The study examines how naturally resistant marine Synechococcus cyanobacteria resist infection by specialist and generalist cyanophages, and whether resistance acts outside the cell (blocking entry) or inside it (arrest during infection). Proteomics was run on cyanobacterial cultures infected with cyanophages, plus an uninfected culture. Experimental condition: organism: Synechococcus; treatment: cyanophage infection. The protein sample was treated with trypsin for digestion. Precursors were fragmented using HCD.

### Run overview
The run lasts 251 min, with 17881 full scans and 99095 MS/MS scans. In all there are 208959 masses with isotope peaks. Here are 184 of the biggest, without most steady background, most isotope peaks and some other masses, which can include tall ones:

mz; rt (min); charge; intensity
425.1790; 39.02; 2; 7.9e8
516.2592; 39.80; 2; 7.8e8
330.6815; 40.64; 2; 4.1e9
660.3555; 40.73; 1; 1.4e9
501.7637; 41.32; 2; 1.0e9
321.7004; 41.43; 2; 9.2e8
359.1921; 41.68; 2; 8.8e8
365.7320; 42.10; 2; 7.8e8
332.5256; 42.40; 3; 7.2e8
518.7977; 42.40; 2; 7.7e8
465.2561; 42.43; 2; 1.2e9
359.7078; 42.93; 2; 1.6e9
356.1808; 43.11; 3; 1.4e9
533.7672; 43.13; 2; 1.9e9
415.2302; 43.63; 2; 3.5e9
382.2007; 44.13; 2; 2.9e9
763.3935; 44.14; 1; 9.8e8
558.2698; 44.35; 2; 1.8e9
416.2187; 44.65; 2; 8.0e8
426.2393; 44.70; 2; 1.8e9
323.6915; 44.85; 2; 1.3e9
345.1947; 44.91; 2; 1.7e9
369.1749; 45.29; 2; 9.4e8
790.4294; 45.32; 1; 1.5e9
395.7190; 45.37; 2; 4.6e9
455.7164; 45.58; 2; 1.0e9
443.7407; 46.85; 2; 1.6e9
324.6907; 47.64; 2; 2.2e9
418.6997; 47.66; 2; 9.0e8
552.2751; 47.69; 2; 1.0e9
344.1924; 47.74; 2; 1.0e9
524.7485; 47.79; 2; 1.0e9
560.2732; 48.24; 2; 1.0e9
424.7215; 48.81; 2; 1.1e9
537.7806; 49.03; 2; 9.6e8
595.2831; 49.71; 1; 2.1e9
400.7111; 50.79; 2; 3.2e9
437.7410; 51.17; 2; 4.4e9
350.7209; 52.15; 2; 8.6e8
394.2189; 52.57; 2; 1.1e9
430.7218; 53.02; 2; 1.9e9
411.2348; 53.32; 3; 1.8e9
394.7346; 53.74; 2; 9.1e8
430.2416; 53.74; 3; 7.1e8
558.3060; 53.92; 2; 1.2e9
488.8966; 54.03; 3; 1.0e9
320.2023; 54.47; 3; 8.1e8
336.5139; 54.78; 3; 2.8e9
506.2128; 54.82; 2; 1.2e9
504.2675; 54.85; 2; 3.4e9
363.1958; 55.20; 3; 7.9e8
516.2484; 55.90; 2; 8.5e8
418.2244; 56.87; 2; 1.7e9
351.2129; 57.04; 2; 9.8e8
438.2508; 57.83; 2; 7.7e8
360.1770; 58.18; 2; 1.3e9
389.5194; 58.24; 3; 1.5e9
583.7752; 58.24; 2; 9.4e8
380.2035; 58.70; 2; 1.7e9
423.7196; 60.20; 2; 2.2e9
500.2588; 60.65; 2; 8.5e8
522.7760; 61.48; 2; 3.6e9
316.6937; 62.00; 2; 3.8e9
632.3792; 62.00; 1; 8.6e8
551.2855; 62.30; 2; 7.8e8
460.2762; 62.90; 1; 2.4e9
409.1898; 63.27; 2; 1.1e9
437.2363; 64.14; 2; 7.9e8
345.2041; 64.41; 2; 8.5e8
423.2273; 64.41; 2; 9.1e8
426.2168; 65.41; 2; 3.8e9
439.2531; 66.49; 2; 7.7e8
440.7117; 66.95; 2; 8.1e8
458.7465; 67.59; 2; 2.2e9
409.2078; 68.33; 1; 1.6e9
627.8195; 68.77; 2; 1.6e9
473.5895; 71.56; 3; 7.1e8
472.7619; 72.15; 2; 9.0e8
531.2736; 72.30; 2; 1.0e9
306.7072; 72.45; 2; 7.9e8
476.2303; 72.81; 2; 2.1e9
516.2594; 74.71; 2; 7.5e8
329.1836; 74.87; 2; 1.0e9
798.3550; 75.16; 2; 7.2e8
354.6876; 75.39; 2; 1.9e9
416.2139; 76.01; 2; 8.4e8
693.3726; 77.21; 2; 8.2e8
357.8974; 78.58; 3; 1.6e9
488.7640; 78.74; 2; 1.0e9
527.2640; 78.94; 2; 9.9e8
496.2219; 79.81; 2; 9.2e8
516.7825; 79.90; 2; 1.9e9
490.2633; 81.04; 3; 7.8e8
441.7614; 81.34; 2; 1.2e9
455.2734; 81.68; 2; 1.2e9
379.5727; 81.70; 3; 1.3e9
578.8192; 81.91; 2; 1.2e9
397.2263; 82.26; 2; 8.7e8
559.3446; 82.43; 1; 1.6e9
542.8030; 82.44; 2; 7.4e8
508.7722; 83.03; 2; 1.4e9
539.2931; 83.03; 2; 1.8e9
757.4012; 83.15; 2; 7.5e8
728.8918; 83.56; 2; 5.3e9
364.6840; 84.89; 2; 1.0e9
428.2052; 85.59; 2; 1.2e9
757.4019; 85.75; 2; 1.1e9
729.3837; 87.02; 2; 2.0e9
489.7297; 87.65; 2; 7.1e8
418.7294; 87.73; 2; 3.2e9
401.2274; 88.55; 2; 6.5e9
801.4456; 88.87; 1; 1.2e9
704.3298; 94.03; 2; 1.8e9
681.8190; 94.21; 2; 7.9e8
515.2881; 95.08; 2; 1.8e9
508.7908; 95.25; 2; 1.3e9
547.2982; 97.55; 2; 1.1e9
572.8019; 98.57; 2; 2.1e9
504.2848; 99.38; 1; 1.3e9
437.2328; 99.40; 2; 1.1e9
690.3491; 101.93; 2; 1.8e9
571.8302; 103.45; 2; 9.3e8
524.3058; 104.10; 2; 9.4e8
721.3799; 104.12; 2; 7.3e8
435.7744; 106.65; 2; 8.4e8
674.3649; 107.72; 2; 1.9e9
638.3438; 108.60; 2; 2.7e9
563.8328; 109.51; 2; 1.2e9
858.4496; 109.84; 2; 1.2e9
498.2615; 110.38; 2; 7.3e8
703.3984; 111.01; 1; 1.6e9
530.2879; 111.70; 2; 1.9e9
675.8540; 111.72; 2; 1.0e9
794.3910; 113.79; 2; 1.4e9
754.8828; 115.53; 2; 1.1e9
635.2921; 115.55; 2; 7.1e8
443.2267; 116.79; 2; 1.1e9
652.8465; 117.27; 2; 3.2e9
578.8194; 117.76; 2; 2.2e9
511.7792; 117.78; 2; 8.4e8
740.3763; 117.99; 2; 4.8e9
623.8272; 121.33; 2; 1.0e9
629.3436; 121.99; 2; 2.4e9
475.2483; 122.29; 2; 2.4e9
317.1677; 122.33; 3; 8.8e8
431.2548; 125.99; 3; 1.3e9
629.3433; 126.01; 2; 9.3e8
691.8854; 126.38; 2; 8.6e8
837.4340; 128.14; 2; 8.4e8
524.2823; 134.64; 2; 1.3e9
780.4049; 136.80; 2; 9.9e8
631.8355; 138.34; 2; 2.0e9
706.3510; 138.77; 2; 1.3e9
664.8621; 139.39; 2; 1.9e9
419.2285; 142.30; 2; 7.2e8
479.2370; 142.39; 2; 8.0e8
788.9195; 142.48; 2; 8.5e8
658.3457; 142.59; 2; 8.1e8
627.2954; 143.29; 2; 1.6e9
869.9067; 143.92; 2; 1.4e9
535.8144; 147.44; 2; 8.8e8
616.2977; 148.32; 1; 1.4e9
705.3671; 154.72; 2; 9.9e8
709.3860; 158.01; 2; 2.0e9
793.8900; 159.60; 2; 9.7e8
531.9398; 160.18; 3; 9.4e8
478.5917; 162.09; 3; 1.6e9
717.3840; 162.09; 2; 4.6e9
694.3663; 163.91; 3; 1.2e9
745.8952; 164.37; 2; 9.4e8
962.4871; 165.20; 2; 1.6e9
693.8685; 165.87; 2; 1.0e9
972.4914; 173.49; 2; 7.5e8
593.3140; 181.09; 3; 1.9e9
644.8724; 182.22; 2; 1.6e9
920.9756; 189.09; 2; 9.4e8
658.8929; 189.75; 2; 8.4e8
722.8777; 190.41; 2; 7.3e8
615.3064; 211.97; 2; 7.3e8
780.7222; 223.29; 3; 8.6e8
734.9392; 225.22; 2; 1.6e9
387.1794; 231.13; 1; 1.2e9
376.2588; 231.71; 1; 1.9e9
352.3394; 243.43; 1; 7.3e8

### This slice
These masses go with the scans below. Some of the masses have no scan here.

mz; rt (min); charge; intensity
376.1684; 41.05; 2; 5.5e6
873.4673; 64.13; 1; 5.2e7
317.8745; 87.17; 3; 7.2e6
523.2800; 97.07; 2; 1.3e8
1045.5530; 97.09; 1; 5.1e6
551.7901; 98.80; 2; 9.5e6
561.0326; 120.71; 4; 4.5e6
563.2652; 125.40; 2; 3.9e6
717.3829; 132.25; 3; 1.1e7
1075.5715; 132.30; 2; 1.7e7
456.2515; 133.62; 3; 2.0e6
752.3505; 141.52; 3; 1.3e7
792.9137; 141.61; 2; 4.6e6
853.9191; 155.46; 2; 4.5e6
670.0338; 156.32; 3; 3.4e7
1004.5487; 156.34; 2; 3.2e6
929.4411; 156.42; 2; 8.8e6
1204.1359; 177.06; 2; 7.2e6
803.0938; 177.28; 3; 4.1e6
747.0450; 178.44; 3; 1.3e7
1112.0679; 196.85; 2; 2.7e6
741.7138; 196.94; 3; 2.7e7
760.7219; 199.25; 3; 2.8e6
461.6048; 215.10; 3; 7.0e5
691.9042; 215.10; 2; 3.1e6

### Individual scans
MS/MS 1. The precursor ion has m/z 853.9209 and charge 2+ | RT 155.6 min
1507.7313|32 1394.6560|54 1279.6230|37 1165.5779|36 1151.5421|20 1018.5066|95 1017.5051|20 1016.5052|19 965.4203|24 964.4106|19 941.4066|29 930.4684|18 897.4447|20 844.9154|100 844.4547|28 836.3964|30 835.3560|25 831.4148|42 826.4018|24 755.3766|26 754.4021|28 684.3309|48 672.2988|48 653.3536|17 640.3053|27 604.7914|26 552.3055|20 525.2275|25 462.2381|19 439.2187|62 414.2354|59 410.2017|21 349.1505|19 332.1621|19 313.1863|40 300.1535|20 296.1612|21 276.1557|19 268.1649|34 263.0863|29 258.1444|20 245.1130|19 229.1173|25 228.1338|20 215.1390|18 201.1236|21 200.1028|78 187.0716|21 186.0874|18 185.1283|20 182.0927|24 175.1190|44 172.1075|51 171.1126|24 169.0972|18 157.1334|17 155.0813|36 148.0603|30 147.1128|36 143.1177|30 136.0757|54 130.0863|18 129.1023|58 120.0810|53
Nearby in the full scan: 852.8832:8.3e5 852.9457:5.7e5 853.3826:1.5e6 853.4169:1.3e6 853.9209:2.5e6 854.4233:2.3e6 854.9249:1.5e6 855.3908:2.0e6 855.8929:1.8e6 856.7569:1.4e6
Candidate: QAIDNFYTTTIYEK (0.99)
Explained peaks: 147.1128 (y1); 276.1557 (y2); 439.2187 (y3); 552.3055 (y4); 653.3536 (y5); 754.4021 (y6); 1018.5066 (y8); 1165.5779 (y9); 1279.6230 (y10); 640.3053 (y10 2+); 1394.6560 (y11); 1507.7313 (y12); 200.1028 (b2); 313.1863 (b3); 129.1023 (y1-H2O); 130.0863 (y1-NH3); 258.1444 (y2-H2O); 182.0927 (b2-H2O); 296.1612 (b3-NH3); 410.2017 (b4-H2O); 525.2275 (b5-NH3); 672.2988 (b6-NH3); 835.3560 (b7-NH3); 172.1075 (a2); 844.9154 (precursor-H2O 2+); 157.1334 (int. AI-CO); 185.1283 (int. AI); 201.1236 (int. ID-CO); 215.1390 (int. TI); 229.1173 (int. ID); 300.1535 (int. AID); 120.0810 (Imm-F); 136.0757 (Imm-Y)

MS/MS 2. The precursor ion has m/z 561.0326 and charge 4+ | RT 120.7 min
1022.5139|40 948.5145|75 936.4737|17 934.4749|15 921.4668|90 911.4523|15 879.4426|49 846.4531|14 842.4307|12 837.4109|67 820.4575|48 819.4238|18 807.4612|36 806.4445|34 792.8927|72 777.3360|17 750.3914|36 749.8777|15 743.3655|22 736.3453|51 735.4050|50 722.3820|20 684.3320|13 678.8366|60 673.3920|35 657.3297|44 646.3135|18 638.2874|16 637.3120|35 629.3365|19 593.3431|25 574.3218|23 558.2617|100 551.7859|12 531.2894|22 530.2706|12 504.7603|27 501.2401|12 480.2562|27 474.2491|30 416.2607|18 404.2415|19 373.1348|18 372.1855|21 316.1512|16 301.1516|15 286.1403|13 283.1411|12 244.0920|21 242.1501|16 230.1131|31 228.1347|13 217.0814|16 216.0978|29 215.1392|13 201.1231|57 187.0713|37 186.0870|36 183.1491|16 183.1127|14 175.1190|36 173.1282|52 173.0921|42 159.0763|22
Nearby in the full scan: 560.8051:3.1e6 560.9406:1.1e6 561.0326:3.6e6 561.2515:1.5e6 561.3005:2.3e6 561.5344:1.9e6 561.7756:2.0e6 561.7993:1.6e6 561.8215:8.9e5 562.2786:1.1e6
Candidate: RSEQGVLDC(+57.02)RPISPDDLQR (0.99)
Explained peaks: 175.1190 (y1); 416.2607 (y3); 531.2894 (y4); 646.3135 (y5); 743.3655 (y6); 372.1855 (y6 2+); 678.8366 (y11 2+); 736.3453 (y12 2+); 792.8927 (y13 2+); 842.4307 (y14 2+); 501.2401 (b4); 558.2617 (b5); 657.3297 (b6); 749.8777 (b13 2+); 530.2706 (a5); 629.3365 (a6)
Likely interfering peptide: VTDAGALFAEK/2 at m/z 561.29, with 201.1231 (b2); 316.1512 (b3); 735.4050 (y7); 806.4445 (y8); 921.4668 (y9); 1022.5139 (y10)

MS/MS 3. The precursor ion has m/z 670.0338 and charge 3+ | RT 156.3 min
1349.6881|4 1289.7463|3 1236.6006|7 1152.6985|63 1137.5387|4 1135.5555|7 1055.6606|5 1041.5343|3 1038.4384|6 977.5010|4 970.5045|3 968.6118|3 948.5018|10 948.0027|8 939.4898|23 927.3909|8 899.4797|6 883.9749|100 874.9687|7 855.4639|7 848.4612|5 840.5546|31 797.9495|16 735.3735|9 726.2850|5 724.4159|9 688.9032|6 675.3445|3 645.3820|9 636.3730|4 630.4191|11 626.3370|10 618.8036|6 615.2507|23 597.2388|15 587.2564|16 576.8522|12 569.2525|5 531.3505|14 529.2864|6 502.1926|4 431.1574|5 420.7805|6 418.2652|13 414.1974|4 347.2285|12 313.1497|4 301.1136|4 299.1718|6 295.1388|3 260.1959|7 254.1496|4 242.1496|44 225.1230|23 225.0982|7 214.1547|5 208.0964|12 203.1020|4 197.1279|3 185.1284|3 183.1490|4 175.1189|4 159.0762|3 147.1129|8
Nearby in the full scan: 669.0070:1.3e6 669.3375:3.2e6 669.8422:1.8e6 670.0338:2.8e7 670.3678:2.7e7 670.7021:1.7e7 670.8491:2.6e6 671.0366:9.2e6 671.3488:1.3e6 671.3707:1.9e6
Candidate: LQGDFASHPSQPLVIASLK (0.99)
Explained peaks: 147.1129 (y1); 260.1959 (y2); 347.2285 (y3); 418.2652 (y4); 531.3505 (y5); 630.4191 (y6); 840.5546 (y8); 420.7805 (y8 2+); 968.6118 (y9); 1152.6985 (y11); 576.8522 (y11 2+); 1289.7463 (y12); 645.3820 (y12 2+); 688.9032 (y13 2+); 724.4159 (y14 2+); 797.9495 (y15 2+); 855.4639 (y16 2+); 883.9749 (y17 2+); 948.0027 (y18 2+); 242.1496 (b2); 299.1718 (b3); 414.1974 (b4); 636.3730 (y12-H2O 2+); 939.4898 (y18-NH3 2+); 225.1230 (b2-NH3); 214.1547 (a2); 159.0762 (int. AS); 185.1284 (int. IA); 225.0982 (int. SH); 295.1388 (int. PSQ-H2O); 301.1136 (int. QGD); 313.1497 (int. PSQ); 948.5018 (y18 2+ isotope)

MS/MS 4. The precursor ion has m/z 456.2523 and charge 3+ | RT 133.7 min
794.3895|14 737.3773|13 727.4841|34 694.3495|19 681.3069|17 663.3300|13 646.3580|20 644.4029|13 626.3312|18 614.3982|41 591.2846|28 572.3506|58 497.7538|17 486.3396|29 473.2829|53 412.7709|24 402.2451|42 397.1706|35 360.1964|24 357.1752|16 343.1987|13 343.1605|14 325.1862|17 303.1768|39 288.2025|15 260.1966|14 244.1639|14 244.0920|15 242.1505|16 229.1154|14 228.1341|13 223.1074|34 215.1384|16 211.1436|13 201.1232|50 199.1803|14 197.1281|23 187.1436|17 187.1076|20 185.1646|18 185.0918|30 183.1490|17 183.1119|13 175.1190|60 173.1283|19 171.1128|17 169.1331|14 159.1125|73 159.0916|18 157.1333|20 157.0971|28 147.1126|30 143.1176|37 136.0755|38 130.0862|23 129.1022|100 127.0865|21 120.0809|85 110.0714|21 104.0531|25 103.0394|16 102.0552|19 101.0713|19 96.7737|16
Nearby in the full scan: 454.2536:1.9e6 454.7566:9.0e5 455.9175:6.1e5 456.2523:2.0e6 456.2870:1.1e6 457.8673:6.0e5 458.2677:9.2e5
Candidate: QAHSAWLVLQGR selected as M+1 (0.60)
Explained peaks: 175.1190 (y1); 360.1964 (y3); 473.2829 (y4); 572.3506 (y5); 681.3069 (b6); 794.3895 (b7); 101.0713 (a1); 110.0714 (Imm-H); 159.0916 (Imm-W)

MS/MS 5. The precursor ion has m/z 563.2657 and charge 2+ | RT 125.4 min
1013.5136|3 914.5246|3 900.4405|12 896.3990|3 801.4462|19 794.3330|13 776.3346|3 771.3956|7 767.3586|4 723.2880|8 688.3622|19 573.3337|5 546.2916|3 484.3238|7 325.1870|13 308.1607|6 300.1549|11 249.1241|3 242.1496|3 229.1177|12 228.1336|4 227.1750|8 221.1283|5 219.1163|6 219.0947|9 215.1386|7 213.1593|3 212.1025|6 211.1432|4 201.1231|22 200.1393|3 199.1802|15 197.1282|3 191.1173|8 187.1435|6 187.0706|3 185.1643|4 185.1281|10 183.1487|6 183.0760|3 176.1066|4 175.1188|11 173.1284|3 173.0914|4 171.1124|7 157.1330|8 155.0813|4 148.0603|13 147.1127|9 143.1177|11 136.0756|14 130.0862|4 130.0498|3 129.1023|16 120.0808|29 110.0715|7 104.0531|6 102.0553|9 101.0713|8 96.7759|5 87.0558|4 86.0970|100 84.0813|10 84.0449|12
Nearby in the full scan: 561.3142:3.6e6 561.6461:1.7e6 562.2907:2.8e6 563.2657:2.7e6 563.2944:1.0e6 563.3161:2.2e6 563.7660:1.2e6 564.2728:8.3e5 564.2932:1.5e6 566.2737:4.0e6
Candidate: DLEDFGDVSK selected as M+1 (0.30)
Explained peaks: 147.1127 (y1); 767.3586 (y7); 896.3990 (y8); 229.1177 (b2); 129.1023 (y1-H2O); 130.0862 (y1-NH3); 201.1231 (a2); 84.0449 (Imm-E-H2O); 84.0813 (Imm-K-NH3); 86.0970 (Imm-L/I); 102.0553 (Imm-E); 120.0808 (Imm-F)

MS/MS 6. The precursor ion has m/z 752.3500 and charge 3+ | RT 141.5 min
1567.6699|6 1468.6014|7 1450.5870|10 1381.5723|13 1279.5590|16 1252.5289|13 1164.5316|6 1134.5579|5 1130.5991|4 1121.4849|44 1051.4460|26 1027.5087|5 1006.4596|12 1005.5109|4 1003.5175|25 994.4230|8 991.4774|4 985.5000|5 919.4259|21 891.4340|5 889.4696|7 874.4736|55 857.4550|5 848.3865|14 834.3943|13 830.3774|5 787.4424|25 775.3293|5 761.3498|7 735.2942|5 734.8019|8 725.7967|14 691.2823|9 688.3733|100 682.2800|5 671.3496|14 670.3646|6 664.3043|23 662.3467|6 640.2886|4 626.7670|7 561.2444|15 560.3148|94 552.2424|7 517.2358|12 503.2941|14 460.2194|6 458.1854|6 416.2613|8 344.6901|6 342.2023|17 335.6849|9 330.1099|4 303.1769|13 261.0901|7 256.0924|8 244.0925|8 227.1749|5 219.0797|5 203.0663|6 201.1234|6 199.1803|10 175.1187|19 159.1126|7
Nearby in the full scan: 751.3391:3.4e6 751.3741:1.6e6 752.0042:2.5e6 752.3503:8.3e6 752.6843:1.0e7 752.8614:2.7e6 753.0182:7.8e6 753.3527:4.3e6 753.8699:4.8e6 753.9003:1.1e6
Candidate: DSASRFPSASDMESVQGSIQR (0.99)
Explained peaks: 175.1187 (y1); 303.1769 (y2); 416.2613 (y3); 503.2941 (y4); 560.3148 (y5); 688.3733 (y6); 344.6901 (y6 2+); 787.4424 (y7); 874.4736 (y8); 1003.5175 (y9); 1134.5579 (y10); 991.4774 (y18 2+); 203.0663 (b2); 517.2358 (b5); 664.3043 (b6); 761.3498 (b7); 848.3865 (b8); 919.4259 (b9); 460.2194 (b9 2+); 1006.4596 (b10); 1121.4849 (b11); 561.2444 (b11 2+); 1252.5289 (b12); 626.7670 (b12 2+); 1381.5723 (b13); 691.2823 (b13 2+); 1468.6014 (b14); 734.8019 (b14 2+); 1567.6699 (b15); 670.3646 (y6-H2O); 671.3496 (y6-NH3); 335.6849 (y6-H2O 2+); 857.4550 (y8-NH3); 985.5000 (y9-H2O); 256.0924 (b3-H2O); 830.3774 (b8-H2O); 552.2424 (b11-H2O 2+); 682.2800 (b13-H2O 2+); 1450.5870 (b14-H2O); 725.7967 (b14-H2O 2+); 775.3293 (b15-H2O 2+); 891.4340 (a9); 201.1234 (int. SI); 261.0901 (int. ME); 458.1854 (int. PSASD)

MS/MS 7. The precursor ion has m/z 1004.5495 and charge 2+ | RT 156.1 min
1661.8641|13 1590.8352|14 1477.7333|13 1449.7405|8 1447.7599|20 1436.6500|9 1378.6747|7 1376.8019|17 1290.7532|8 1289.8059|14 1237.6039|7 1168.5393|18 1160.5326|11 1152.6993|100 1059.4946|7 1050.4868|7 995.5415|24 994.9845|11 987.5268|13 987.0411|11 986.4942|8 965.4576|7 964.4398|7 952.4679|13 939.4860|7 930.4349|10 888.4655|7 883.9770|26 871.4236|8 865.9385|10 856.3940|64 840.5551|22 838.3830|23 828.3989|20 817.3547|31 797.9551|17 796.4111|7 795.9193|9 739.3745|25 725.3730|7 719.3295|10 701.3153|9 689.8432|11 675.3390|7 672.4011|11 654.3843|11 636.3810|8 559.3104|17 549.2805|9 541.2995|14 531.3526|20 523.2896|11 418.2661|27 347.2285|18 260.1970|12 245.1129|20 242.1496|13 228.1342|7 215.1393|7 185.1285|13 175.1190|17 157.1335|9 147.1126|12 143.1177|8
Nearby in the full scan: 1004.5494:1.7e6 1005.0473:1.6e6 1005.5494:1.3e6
Same neutral mass as scan 3, at another charge and at about the same time. Recurring here: scan 3's y2, y3, y4, y5, y8, y11, y15 2+ and y17 2+.
Candidate: LQGDFASHPSQPLVIASLK (0.99)
Explained peaks: 147.1126 (y1); 260.1970 (y2); 347.2285 (y3); 418.2661 (y4); 531.3526 (y5); 840.5551 (y8); 1152.6993 (y11); 1376.8019 (y13); 797.9551 (y15 2+); 883.9770 (y17 2+); 242.1496 (b2); 719.3295 (b7); 856.3940 (b8); 1168.5393 (b11); 1378.6747 (b13); 689.8432 (b13 2+); 1477.7333 (b14); 739.3745 (b14 2+); 1590.8352 (b15); 795.9193 (b15 2+); 1661.8641 (b16); 636.3810 (y12-H2O 2+); 939.4860 (y18-NH3 2+); 838.3830 (b8-H2O); 865.9385 (b17-H2O 2+); 828.3989 (a8); 1449.7405 (a14); 995.5415 (precursor-H2O 2+); 157.1335 (int. IA-CO); 185.1285 (int. IA); 523.2896 (int. PSQPL)

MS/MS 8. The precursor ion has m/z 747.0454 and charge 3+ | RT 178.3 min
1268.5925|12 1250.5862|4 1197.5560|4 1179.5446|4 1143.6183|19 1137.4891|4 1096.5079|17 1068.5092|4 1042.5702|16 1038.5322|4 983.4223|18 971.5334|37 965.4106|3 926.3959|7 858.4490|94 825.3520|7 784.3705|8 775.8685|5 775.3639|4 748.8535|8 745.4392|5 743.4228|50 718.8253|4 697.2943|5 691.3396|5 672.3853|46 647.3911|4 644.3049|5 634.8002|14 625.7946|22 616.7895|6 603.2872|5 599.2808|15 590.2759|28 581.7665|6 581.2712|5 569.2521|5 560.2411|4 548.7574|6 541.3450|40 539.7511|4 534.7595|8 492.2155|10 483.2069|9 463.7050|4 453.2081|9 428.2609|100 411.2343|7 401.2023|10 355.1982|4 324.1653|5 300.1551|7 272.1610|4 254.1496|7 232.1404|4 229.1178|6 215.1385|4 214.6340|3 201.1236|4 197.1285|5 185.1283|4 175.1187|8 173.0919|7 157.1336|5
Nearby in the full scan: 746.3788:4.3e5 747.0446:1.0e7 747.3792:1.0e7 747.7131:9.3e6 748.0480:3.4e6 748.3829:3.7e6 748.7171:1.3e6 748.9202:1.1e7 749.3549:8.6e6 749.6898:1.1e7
Candidate: SVHEPM(+15.99)QTGITAIDAMIPVGR (0.99)
Explained peaks: 175.1187 (y1); 232.1404 (y2); 428.2609 (y4); 214.6340 (y4 2+); 541.3450 (y5); 672.3853 (y6); 743.4228 (y7); 858.4490 (y8); 971.5334 (y9); 1042.5702 (y10); 1143.6183 (y11); 324.1653 (b3); 453.2081 (b4); 697.2943 (b6); 825.3520 (b7); 926.3959 (b8); 463.7050 (b8 2+); 983.4223 (b9); 492.2155 (b9 2+); 1096.5079 (b10); 548.7574 (b10 2+); 1197.5560 (b11); 599.2808 (b11 2+); 1268.5925 (b12); 634.8002 (b12 2+); 691.3396 (b13 2+); 748.8535 (b14 2+); 784.3705 (b15 2+); 411.2343 (y4-NH3); 965.4106 (b9-H2O); 483.2069 (b9-H2O 2+); 539.7511 (b10-H2O 2+); 1179.5446 (b11-H2O); 590.2759 (b11-H2O 2+); 1250.5862 (b12-H2O); 625.7946 (b12-H2O 2+); 775.3639 (b15-H2O 2+); 1068.5092 (a10); 157.1336 (int. AI-CO); 173.0919 (int. TA); 185.1283 (int. AI); 197.1285 (int. PV); 201.1236 (int. ID-CO); 215.1385 (int. IT); 229.1178 (int. ID); 254.1496 (int. PVG); 272.1610 (int. TGI); 300.1551 (int. AID); 401.2023 (int. TAID); 644.3049 (int. PM(+15.99)QTGI); 775.8685 (b15-H2O 2+ isotope)

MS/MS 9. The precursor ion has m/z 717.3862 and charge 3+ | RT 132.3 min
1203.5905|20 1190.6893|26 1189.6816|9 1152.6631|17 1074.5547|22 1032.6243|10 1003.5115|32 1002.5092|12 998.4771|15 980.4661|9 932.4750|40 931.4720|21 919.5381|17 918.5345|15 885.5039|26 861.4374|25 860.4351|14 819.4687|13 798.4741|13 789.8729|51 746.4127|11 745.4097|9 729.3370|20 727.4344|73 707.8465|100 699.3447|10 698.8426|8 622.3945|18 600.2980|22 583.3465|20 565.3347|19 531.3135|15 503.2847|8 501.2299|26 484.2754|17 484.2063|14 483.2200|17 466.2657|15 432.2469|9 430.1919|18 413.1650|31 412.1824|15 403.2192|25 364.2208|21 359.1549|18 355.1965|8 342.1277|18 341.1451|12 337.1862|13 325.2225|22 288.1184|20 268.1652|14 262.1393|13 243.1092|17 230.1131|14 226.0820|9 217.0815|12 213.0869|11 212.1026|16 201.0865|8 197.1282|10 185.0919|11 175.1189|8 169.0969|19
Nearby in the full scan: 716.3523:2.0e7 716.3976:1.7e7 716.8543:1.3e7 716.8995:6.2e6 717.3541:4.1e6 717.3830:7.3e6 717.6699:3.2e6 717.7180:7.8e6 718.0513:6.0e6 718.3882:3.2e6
Candidate: TDAAAAVEPTAPAVSAPVKPTVS (0.99)
Explained peaks: 403.2192 (y4); 531.3135 (y5); 727.4344 (y7); 364.2208 (y7 2+); 798.4741 (y8); 885.5039 (y9); 1152.6631 (y12); 217.0815 (b2); 288.1184 (b3); 359.1549 (b4); 430.1919 (b5); 501.2299 (b6); 600.2980 (b7); 729.3370 (b8); 998.4771 (b11); 484.2754 (y10-NH3 2+); 341.1451 (b4-H2O); 412.1824 (b5-H2O); 483.2200 (b6-H2O); 980.4661 (b11-H2O); 268.1652 (int. PAV); 325.2225 (int. PVK); 355.1965 (int. PAVS); 622.3945 (int. PVKPTV)

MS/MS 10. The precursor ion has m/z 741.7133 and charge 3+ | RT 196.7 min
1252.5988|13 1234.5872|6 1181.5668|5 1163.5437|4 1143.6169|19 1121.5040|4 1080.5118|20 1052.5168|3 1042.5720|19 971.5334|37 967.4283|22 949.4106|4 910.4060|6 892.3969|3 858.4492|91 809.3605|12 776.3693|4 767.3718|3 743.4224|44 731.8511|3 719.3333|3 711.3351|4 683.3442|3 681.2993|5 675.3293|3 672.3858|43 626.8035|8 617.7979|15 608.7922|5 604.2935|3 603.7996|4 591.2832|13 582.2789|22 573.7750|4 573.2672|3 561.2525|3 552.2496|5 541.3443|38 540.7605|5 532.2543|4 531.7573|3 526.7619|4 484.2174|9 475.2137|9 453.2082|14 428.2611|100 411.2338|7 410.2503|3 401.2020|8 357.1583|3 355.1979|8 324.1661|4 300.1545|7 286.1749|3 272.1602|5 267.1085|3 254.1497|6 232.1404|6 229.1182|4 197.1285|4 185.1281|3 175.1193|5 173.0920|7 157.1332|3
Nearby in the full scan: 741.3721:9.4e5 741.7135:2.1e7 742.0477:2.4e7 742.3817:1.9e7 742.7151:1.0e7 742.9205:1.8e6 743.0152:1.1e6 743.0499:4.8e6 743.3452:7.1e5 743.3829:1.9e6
Relative to scan 8, this peptide measures about 16.00 Da lighter. The peaks in common include that scan's y4, y5, y6, y7, y8, y9, y10 and y11. Moved by the same mass, divided by the ion's charge: that scan's b6 to 681.2993, b7 to 809.3605, b8 to 910.4060, b9 to 967.4283, b9 2+ to 484.2174.
Candidate: SVHEPMQTGITAIDAMIPVGR (0.99)
Explained peaks: 175.1193 (y1); 232.1404 (y2); 428.2611 (y4); 541.3443 (y5); 672.3858 (y6); 743.4224 (y7); 858.4492 (y8); 971.5334 (y9); 1042.5720 (y10); 1143.6169 (y11); 324.1661 (b3); 453.2082 (b4); 681.2993 (b6); 809.3605 (b7); 910.4060 (b8); 967.4283 (b9); 484.2174 (b9 2+); 1080.5118 (b10); 540.7605 (b10 2+); 1181.5668 (b11); 591.2832 (b11 2+); 1252.5988 (b12); 626.8035 (b12 2+); 683.3442 (b13 2+); 776.3693 (b15 2+); 410.2503 (y4-H2O); 411.2338 (y4-NH3); 532.2543 (b5-H2O); 892.3969 (b8-H2O); 949.4106 (b9-H2O); 475.2137 (b9-H2O 2+); 531.7573 (b10-H2O 2+); 1163.5437 (b11-H2O); 582.2789 (b11-H2O 2+); 1234.5872 (b12-H2O); 617.7979 (b12-H2O 2+); 731.8511 (b14-H2O 2+); 767.3718 (b15-H2O 2+); 1052.5168 (a10); 157.1332 (int. AI-CO); 173.0920 (int. TA); 185.1281 (int. AI); 197.1285 (int. PV); 229.1182 (int. ID); 254.1497 (int. PVG); 267.1085 (int. HE); 272.1602 (int. TGI); 286.1749 (int. ITA); 300.1545 (int. AID); 357.1583 (int. PMQ); 401.2020 (int. TAID)

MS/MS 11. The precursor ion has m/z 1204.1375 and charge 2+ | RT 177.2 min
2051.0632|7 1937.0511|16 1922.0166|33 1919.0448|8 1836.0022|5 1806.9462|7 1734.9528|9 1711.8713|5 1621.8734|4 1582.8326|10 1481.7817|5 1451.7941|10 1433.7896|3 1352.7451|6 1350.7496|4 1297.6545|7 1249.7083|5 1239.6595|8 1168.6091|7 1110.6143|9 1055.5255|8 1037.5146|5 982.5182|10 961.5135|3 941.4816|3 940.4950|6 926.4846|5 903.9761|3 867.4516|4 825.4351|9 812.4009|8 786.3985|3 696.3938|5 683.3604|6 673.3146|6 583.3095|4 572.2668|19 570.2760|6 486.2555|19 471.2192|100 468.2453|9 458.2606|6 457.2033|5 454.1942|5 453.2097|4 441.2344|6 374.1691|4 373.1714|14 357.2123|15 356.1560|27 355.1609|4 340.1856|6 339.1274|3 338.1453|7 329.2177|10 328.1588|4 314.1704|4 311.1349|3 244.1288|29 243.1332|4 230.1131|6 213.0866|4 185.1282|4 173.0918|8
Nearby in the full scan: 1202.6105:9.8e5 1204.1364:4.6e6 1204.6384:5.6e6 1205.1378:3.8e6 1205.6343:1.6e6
Candidate: TAAIEPLETEIEKPVITTPGSNP (0.99)
Explained peaks: 230.1131 (y2); 374.1691 (y4); 471.2192 (y5); 572.2668 (y6); 673.3146 (y7); 786.3985 (y8); 982.5182 (y10); 1110.6143 (y11); 1239.6595 (y12); 1352.7451 (y13); 1481.7817 (y14); 1582.8326 (y15); 1711.8713 (y16); 1922.0166 (y18); 961.5135 (y18 2+); 2051.0632 (y19); 173.0918 (b2); 244.1288 (b3); 357.2123 (b4); 486.2555 (b5); 583.3095 (b6); 696.3938 (b7); 825.4351 (b8); 926.4846 (b9); 1055.5255 (b10); 1168.6091 (b11); 1297.6545 (b12); 1621.8734 (b15); 1734.9528 (b16); 1836.0022 (b17); 1937.0511 (b18); 213.0866 (y2-NH3); 356.1560 (y4-H2O); 453.2097 (y5-H2O); 454.1942 (y5-NH3); 867.4516 (y9-H2O); 1806.9462 (y17-H2O); 903.9761 (y17-H2O 2+); 468.2453 (b5-H2O); 1037.5146 (b10-H2O); 1919.0448 (b18-H2O); 329.2177 (a4); 458.2606 (a5); 185.1282 (int. AI); 243.1332 (int. IE); 314.1704 (int. AIE); 340.1856 (int. IEP); 441.2344 (int. PLET); 570.2760 (int. PLETE); 683.3604 (int. PLETEI)

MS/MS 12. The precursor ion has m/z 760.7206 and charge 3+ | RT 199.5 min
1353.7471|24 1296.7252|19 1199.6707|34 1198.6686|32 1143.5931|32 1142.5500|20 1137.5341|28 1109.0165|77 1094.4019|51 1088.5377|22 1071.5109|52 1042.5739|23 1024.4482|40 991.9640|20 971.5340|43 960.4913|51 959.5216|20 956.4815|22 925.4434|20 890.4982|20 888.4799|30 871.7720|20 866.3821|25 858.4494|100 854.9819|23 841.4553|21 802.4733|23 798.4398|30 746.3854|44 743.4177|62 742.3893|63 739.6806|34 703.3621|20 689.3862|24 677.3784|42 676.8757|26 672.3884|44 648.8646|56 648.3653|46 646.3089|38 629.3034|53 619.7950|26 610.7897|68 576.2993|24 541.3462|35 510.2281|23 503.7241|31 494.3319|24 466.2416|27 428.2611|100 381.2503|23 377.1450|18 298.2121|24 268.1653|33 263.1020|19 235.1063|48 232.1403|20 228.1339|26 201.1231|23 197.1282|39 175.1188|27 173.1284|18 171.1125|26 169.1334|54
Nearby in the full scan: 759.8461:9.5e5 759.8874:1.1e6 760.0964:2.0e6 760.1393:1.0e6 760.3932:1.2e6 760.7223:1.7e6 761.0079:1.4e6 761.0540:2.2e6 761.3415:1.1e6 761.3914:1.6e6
Candidate: SVH(+57.02)EPMQTGITAIDAMIPVGR (0.45) / SVHE(+57.02)PMQTGITAIDAMIPVGR (0.15) / (+57.02)-SVHEPMQTGITAIDAMIPVGR (0.10)
Positional isomers that this scan does not fully resolve.
Explained peaks (first sequence): 175.1188 (y1); 232.1403 (y2); 428.2611 (y4); 541.3462 (y5); 672.3884 (y6); 743.4177 (y7); 858.4494 (y8); 971.5340 (y9); 1042.5739 (y10); 510.2281 (b4); 866.3821 (b7); 1024.4482 (b9); 1137.5341 (b10); 619.7950 (b11 2+); 648.3653 (y13-H2O 2+); 1088.5377 (y20-NH3 2+); 503.7241 (b9-H2O 2+); 610.7897 (b11-H2O 2+); 646.3089 (b12-H2O 2+); 648.8646 (y13-H2O 2+ isotope)

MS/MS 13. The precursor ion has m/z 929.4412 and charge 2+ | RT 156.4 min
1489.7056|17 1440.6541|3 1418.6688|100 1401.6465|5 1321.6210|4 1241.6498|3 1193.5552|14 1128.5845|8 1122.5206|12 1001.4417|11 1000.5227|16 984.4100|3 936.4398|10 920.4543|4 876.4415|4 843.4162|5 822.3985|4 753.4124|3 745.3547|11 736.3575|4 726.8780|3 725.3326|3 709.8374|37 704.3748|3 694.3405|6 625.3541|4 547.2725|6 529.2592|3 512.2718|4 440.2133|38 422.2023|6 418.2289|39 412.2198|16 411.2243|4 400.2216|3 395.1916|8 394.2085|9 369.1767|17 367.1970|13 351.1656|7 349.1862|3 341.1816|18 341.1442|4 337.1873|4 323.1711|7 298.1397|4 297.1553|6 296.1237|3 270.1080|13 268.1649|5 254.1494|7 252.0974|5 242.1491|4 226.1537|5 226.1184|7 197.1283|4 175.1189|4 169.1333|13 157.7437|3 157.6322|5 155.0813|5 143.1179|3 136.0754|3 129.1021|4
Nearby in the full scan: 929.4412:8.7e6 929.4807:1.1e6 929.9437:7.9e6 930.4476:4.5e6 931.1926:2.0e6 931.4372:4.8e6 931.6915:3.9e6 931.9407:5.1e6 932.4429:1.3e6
Candidate: DGPVAPQAWNQFEPSSK (0.99)
Explained peaks: 418.2289 (y4); 547.2725 (y5); 694.3405 (y6); 822.3985 (y7); 936.4398 (y8); 1122.5206 (y9); 1193.5552 (y10); 1321.6210 (y11); 1418.6688 (y12); 709.8374 (y12 2+); 1489.7056 (y13); 745.3547 (y13 2+); 843.4162 (y15 2+); 270.1080 (b3); 369.1767 (b4); 440.2133 (b5); 736.3575 (b8); 1440.6541 (b13); 129.1021 (y1-H2O); 400.2216 (y4-H2O); 529.2592 (y5-H2O); 1401.6465 (y12-NH3); 252.0974 (b3-H2O); 351.1656 (b4-H2O); 422.2023 (b5-H2O); 341.1816 (a4); 412.2198 (a5); 155.0813 (int. GP); 169.1333 (int. PV-CO); 197.1283 (int. PV); 226.1184 (int. PQ); 254.1494 (int. GPV); 268.1649 (int. PVA); 297.1553 (int. APQ); 725.3326 (int. PQAWNQ)

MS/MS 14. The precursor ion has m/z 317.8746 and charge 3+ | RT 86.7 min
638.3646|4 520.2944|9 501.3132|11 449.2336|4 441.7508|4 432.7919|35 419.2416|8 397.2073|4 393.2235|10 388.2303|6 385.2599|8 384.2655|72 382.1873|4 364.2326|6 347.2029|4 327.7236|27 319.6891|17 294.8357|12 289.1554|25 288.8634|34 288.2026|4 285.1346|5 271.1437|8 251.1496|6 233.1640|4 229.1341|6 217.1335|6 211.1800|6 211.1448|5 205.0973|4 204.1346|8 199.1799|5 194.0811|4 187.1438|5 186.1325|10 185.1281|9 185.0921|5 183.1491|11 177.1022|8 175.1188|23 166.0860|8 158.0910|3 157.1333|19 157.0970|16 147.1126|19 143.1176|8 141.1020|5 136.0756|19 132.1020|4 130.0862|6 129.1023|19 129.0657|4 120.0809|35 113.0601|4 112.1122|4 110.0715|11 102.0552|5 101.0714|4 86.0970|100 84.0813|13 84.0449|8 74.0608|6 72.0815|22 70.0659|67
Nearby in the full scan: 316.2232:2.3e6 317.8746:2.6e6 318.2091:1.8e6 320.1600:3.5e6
Candidate: SPLIRPLR (0.99)
Explained peaks: 175.1188 (y1); 288.2026 (y2); 327.7236 (y5 2+); 384.2655 (y6 2+); 432.7919 (y7 2+); 288.8634 (y7 3+); 185.0921 (b2); 158.0910 (y1-NH3); 157.0970 (a2); 183.1491 (int. PL-CO); 211.1448 (int. PL); 70.0659 (Imm-P); 86.0970 (Imm-L/I)

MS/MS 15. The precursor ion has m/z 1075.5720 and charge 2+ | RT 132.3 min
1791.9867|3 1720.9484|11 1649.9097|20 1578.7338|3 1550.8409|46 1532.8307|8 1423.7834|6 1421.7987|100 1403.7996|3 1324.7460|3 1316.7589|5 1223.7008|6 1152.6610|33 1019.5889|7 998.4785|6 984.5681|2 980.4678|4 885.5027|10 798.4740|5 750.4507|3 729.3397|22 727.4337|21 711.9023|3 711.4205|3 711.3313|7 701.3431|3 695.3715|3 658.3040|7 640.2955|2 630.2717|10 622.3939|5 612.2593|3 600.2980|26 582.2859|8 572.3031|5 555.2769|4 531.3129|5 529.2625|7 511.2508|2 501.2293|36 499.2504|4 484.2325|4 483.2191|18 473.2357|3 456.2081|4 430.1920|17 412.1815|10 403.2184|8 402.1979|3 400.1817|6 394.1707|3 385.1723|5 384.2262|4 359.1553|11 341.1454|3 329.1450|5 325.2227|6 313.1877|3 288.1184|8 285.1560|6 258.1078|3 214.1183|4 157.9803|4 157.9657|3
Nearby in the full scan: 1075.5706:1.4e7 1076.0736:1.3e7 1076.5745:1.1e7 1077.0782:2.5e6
Same neutral mass as scan 9, in a different charge state and at about the same time. Shared peaks include that scan's b8, b11, y4, y5, y7, y8, y9 and y12.
Candidate: TDAAAAVEPTAPAVSAPVKPTVS (0.99)
Explained peaks: 403.2184 (y4); 531.3129 (y5); 727.4337 (y7); 798.4740 (y8); 885.5027 (y9); 984.5681 (y10); 1152.6610 (y12); 1223.7008 (y13); 1324.7460 (y14); 1421.7987 (y15); 1550.8409 (y16); 1649.9097 (y17); 1720.9484 (y18); 1791.9867 (y19); 288.1184 (b3); 359.1553 (b4); 430.1920 (b5); 501.2293 (b6); 600.2980 (b7); 729.3397 (b8); 998.4785 (b11); 1403.7996 (y15-H2O); 1532.8307 (y16-H2O); 341.1454 (b4-H2O); 412.1815 (b5-H2O); 483.2191 (b6-H2O); 582.2859 (b7-H2O); 711.3313 (b8-H2O); 980.4678 (b11-H2O); 402.1979 (a5); 473.2357 (a6); 572.3031 (a7); 701.3431 (a8); 214.1183 (int. AAA); 258.1078 (int. DAA); 285.1560 (int. AAAA); 313.1877 (int. AAAV); 325.2227 (int. PVK); 329.1450 (int. DAAA); 622.3939 (int. PVKPTV)

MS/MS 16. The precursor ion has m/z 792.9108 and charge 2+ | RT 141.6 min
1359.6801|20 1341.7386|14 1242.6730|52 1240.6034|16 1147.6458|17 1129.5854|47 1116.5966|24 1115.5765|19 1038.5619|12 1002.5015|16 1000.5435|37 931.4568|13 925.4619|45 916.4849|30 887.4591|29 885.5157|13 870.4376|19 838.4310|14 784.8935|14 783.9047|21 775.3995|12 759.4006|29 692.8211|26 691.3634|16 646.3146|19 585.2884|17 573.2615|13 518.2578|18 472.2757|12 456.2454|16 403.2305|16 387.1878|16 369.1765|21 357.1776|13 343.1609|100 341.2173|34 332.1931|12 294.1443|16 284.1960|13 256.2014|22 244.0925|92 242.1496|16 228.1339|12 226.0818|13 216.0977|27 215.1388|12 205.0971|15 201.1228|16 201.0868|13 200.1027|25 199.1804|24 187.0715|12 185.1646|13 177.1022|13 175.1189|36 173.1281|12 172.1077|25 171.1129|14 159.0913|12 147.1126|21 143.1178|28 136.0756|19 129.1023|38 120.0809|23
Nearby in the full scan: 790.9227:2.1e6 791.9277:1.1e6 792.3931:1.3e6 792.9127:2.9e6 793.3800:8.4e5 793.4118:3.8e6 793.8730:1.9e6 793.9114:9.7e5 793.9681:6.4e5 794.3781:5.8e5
Candidate: NEVIELQLQDAGQK (0.99)
Explained peaks: 147.1126 (y1); 332.1931 (y3); 403.2305 (y4); 518.2578 (y5); 646.3146 (y6); 759.4006 (y7); 887.4591 (y8); 1000.5435 (y9); 1129.5854 (y10); 1242.6730 (y11); 1341.7386 (y12); 244.0925 (b2); 343.1609 (b3); 456.2454 (b4); 585.2884 (b5); 129.1023 (y1-H2O); 870.4376 (y8-NH3); 226.0818 (b2-H2O); 216.0977 (a2); 783.9047 (precursor-H2O 2+); 187.0715 (int. DA); 242.1496 (int. LQ); 357.1776 (int. LQD)

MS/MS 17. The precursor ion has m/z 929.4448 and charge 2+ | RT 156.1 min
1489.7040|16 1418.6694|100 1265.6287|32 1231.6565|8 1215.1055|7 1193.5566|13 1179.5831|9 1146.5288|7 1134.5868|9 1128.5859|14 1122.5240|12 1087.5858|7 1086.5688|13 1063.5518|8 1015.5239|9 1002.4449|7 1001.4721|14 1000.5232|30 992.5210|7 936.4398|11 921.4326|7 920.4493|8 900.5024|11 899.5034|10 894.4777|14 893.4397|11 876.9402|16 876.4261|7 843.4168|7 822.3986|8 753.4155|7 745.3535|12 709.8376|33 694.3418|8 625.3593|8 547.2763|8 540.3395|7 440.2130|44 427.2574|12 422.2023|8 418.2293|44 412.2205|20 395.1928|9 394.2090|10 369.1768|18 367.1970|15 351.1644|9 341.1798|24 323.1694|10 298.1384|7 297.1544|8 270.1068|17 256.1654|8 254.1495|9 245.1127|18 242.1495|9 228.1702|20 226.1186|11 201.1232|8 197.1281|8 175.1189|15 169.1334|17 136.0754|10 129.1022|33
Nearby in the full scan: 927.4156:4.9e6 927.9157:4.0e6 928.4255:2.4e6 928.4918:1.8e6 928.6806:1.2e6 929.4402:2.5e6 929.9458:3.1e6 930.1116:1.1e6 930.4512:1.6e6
The same precursor as scan 13 and at about the same time. The peaks in common include that scan's y8, y9, y10, y12, y12 2+, y13, y13 2+ and y15 2+.
Candidate: DGPVAPQAWNQFEPSSK (0.99)
Explained peaks: 418.2293 (y4); 547.2763 (y5); 694.3418 (y6); 822.3986 (y7); 936.4398 (y8); 1122.5240 (y9); 1193.5566 (y10); 1418.6694 (y12); 709.8376 (y12 2+); 1489.7040 (y13); 745.3535 (y13 2+); 843.4168 (y15 2+); 270.1068 (b3); 369.1768 (b4); 440.2130 (b5); 129.1022 (y1-H2O); 351.1644 (b4-H2O); 422.2023 (b5-H2O); 1146.5288 (b11-H2O); 341.1798 (a4); 412.2205 (a5); 169.1334 (int. PV-CO); 197.1281 (int. PV); 226.1186 (int. PQ); 254.1495 (int. GPV); 297.1544 (int. APQ)

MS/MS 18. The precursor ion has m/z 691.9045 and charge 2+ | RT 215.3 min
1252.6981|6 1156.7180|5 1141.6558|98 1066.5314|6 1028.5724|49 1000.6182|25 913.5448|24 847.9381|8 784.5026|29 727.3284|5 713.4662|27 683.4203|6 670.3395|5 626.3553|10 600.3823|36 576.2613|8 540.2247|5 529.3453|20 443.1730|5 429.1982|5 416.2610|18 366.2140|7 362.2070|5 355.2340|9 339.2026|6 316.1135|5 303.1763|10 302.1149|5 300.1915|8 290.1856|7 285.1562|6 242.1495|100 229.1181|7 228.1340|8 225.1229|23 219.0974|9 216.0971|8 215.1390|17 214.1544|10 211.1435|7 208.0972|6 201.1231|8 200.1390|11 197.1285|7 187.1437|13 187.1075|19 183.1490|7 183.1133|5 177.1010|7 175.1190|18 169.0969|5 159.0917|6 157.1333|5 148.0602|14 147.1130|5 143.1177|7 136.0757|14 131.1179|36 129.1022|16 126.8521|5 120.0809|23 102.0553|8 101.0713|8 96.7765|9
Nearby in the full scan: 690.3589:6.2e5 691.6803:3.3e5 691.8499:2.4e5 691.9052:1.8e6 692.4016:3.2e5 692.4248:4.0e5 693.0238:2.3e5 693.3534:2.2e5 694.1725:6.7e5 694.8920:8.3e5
Candidate: LQLDEALALLQR (0.99)
Explained peaks: 175.1190 (y1); 303.1763 (y2); 416.2610 (y3); 529.3453 (y4); 600.3823 (y5); 713.4662 (y6); 784.5026 (y7); 913.5448 (y8); 1028.5724 (y9); 1141.6558 (y10); 242.1495 (b2); 355.2340 (b3); 670.3395 (b6); 1252.6981 (y11-NH3); 626.3553 (y11-H2O 2+); 225.1229 (b2-NH3); 214.1544 (a2); 201.1231 (int. LD-CO); 229.1181 (int. LD); 316.1135 (int. DEA); 429.1982 (int. LDEA); 101.0713 (Imm-Q); 102.0553 (Imm-E)

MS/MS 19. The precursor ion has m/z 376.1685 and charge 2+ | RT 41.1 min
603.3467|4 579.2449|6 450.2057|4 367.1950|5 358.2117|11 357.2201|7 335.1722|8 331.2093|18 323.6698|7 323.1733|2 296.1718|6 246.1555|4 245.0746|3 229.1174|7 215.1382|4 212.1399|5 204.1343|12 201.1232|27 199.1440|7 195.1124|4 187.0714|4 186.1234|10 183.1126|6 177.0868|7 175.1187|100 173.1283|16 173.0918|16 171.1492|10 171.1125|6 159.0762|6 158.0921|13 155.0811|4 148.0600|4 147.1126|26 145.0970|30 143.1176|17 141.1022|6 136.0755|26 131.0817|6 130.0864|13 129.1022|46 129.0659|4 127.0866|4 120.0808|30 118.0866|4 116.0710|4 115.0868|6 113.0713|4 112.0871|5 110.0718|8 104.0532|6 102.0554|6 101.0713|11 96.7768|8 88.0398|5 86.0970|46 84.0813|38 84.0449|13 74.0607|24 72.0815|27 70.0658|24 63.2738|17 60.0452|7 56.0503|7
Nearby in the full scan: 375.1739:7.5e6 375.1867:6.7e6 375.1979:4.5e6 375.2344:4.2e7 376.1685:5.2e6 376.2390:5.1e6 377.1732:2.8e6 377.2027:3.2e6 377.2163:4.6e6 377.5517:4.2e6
Candidate: TAEDMGK (0.99)
Explained peaks: 147.1126 (y1); 204.1343 (y2); 335.1722 (y3); 450.2057 (y4); 579.2449 (y5); 173.0918 (b2); 129.1022 (y1-H2O); 130.0864 (y1-NH3); 186.1234 (y2-H2O); 155.0811 (b2-H2O); 74.0607 (a1); 145.0970 (a2); 84.0449 (Imm-E-H2O); 84.0813 (Imm-K-NH3); 88.0398 (Imm-D); 102.0554 (Imm-E); 104.0532 (Imm-M)

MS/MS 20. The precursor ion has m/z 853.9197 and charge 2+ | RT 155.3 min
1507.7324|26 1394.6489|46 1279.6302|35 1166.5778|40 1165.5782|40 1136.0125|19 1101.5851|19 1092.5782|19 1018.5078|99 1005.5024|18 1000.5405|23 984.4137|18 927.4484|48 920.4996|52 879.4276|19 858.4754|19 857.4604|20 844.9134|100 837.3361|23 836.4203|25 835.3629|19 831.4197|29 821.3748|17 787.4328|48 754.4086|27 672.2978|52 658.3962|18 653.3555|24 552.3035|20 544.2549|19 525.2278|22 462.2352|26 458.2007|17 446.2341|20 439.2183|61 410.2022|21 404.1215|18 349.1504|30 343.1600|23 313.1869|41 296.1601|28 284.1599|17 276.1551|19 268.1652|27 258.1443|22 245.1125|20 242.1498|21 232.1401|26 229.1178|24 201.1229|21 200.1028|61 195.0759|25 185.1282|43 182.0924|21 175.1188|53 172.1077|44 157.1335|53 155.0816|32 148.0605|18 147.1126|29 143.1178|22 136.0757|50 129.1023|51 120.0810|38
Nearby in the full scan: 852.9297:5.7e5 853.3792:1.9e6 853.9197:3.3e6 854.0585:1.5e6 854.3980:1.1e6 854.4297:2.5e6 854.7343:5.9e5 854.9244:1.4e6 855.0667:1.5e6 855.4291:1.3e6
The same precursor as scan 1 and at about the same time. Shared peaks include scan 1's y3, y4, y5, y8, y9, y10, y11 and y12.
Candidate: QAIDNFYTTTIYEK (0.99)
Explained peaks: 147.1126 (y1); 276.1551 (y2); 439.2183 (y3); 552.3035 (y4); 653.3555 (y5); 1018.5078 (y8); 1165.5782 (y9); 1279.6302 (y10); 1394.6489 (y11); 1507.7324 (y12); 200.1028 (b2); 313.1869 (b3); 129.1023 (y1-H2O); 258.1443 (y2-H2O); 182.0924 (b2-H2O); 296.1601 (b3-NH3); 410.2022 (b4-H2O); 525.2278 (b5-NH3); 672.2978 (b6-NH3); 835.3629 (b7-NH3); 172.1077 (a2); 844.9134 (precursor-H2O 2+); 157.1335 (int. AI-CO); 185.1282 (int. AI); 201.1229 (int. ID-CO); 229.1178 (int. ID); 343.1600 (int. IDN); 120.0810 (Imm-F); 136.0757 (Imm-Y); 1166.5778 (y9 isotope)

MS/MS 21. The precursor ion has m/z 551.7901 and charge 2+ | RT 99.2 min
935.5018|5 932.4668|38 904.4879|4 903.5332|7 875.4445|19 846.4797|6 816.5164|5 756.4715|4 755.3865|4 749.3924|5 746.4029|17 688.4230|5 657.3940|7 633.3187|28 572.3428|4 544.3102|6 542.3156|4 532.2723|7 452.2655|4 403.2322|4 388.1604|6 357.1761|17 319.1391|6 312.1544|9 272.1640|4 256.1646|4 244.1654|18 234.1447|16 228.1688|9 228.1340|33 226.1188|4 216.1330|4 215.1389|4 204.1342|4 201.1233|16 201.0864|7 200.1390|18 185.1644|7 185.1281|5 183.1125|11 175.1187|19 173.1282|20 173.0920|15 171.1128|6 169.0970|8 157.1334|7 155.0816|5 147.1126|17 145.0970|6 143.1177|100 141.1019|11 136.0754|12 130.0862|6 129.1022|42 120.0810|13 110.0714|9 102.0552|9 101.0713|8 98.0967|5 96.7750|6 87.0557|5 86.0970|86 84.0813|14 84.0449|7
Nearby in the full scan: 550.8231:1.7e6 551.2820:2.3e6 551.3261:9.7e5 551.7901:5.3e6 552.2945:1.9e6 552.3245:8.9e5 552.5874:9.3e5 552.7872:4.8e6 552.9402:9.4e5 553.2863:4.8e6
Candidate: (+57.02)-LGEITEVER (0.85)
Explained peaks: 175.1187 (y1); 403.2322 (y3); 532.2723 (y4); 633.3187 (y5); 746.4029 (y6); 875.4445 (y7); 932.4668 (y8); 171.1128 (b1); 228.1340 (b2); 357.1761 (b3); 143.1177 (a1); 200.1390 (a2); 215.1389 (int. IT); 84.0449 (Imm-E-H2O); 86.0970 (Imm-L/I); 102.0552 (Imm-E)

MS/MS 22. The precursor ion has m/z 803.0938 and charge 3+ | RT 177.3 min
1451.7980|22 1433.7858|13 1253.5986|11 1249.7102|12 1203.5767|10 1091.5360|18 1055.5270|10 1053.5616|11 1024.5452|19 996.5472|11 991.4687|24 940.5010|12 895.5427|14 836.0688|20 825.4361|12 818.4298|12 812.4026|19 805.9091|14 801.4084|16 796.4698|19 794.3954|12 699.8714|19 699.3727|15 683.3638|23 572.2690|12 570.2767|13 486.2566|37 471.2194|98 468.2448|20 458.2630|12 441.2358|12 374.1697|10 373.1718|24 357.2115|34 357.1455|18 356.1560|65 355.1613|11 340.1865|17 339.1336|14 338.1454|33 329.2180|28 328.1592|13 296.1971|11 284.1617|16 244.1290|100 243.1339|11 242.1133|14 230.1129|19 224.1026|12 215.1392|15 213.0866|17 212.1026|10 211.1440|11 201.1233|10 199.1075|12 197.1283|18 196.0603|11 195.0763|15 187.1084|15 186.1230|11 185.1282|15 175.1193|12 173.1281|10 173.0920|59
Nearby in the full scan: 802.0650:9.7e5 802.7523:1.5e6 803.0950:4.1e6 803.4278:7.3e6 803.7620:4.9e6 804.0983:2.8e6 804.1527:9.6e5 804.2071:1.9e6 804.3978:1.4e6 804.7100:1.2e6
Same neutral mass as scan 11, in a different charge state and at about the same time. Shared peaks include scan 11's b4, b5, b8, b10, y2, y4, y5 and y6.
Candidate: TAAIEPLETEIEKPVITTPGSNP (0.90)
Explained peaks: 230.1129 (y2); 374.1697 (y4); 471.2194 (y5); 572.2690 (y6); 173.0920 (b2); 244.1290 (b3); 357.2115 (b4); 486.2566 (b5); 825.4361 (b8); 1055.5270 (b10); 212.1026 (y2-H2O); 213.0866 (y2-NH3); 356.1560 (y4-H2O); 468.2448 (b5-H2O); 329.2180 (a4); 458.2630 (a5); 185.1282 (int. AI); 197.1283 (int. PV); 199.1075 (int. TP); 211.1440 (int. PL); 215.1392 (int. IT); 224.1026 (int. PGS-H2O); 242.1133 (int. PGS); 243.1339 (int. IE); 340.1865 (int. IEP); 441.2358 (int. PLET); 570.2767 (int. PLETE); 683.3638 (int. PLETEI)

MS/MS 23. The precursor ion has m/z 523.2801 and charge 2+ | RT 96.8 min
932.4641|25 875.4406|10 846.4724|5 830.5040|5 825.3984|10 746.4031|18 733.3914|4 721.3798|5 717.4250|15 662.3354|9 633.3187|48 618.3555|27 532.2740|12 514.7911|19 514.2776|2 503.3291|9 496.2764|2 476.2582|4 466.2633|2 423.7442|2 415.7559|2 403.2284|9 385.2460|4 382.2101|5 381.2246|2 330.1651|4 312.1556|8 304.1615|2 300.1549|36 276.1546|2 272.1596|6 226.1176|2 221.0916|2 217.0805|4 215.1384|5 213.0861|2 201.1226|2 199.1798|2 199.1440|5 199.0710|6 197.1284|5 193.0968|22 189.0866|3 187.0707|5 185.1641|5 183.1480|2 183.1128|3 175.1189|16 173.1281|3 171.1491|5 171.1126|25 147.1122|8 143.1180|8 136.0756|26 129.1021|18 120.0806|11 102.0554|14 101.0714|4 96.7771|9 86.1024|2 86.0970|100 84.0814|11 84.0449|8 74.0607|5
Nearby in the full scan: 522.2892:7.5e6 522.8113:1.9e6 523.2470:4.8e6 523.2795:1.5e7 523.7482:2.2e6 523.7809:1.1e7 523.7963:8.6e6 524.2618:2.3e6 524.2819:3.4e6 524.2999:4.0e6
Relative to scan 21, the neutral mass is about 57.02 Da lighter. Shared peaks include that scan's y1, y3, y4, y5, y6, y7 and y8. Shifted by that mass: that scan's b2 to 171.1126, b3 to 300.1549.
Candidate: LGEITEVER (0.99)
Explained peaks: 175.1189 (y1); 304.1615 (y2); 403.2284 (y3); 532.2740 (y4); 633.3187 (y5); 746.4031 (y6); 875.4406 (y7); 932.4641 (y8); 171.1126 (b2); 300.1549 (b3); 496.2764 (b5-H2O); 143.1180 (a2); 272.1596 (a3); 187.0707 (int. GE); 197.1284 (int. IT-H2O); 215.1384 (int. IT); 74.0607 (Imm-T); 84.0449 (Imm-E-H2O); 86.0970 (Imm-L/I); 102.0554 (Imm-E)
Likely interfering peptide: ESLVDSIKR/2 at m/z 523.80, with 217.0805 (b2); 330.1651 (b3); 503.3291 (y4); 618.3555 (y5); 717.4250 (y6); 830.5040 (y7)

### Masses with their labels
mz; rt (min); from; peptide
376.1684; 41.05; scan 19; TAEDMGK
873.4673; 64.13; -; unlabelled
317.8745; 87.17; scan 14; SPLIRPLR
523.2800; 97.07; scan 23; LGEITEVER
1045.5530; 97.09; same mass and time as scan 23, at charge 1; LGEITEVER
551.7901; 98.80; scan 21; (+57.02)-LGEITEVER
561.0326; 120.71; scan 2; RSEQGVLDC(+57.02)RPISPDDLQR
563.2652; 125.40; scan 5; DLEDFGDVSK selected as M+1 (only a guess)
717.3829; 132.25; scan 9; TDAAAAVEPTAPAVSAPVKPTVS
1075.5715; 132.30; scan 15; TDAAAAVEPTAPAVSAPVKPTVS
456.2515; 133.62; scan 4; QAHSAWLVLQGR selected as M+1 (uncertain)
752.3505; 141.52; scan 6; DSASRFPSASDMESVQGSIQR
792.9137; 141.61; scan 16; NEVIELQLQDAGQK
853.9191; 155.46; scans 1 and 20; QAIDNFYTTTIYEK
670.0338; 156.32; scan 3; LQGDFASHPSQPLVIASLK
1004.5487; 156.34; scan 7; LQGDFASHPSQPLVIASLK
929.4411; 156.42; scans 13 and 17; DGPVAPQAWNQFEPSSK
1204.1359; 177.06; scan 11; TAAIEPLETEIEKPVITTPGSNP
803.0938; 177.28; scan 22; TAAIEPLETEIEKPVITTPGSNP
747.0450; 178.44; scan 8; SVHEPM(+15.99)QTGITAIDAMIPVGR
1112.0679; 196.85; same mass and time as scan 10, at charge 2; SVHEPMQTGITAIDAMIPVGR
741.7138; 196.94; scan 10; SVHEPMQTGITAIDAMIPVGR
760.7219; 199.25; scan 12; SVH(+57.02)EPMQTGITAIDAMIPVGR (only a guess)
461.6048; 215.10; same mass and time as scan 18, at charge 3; LQLDEALALLQR
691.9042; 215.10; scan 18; LQLDEALALLQR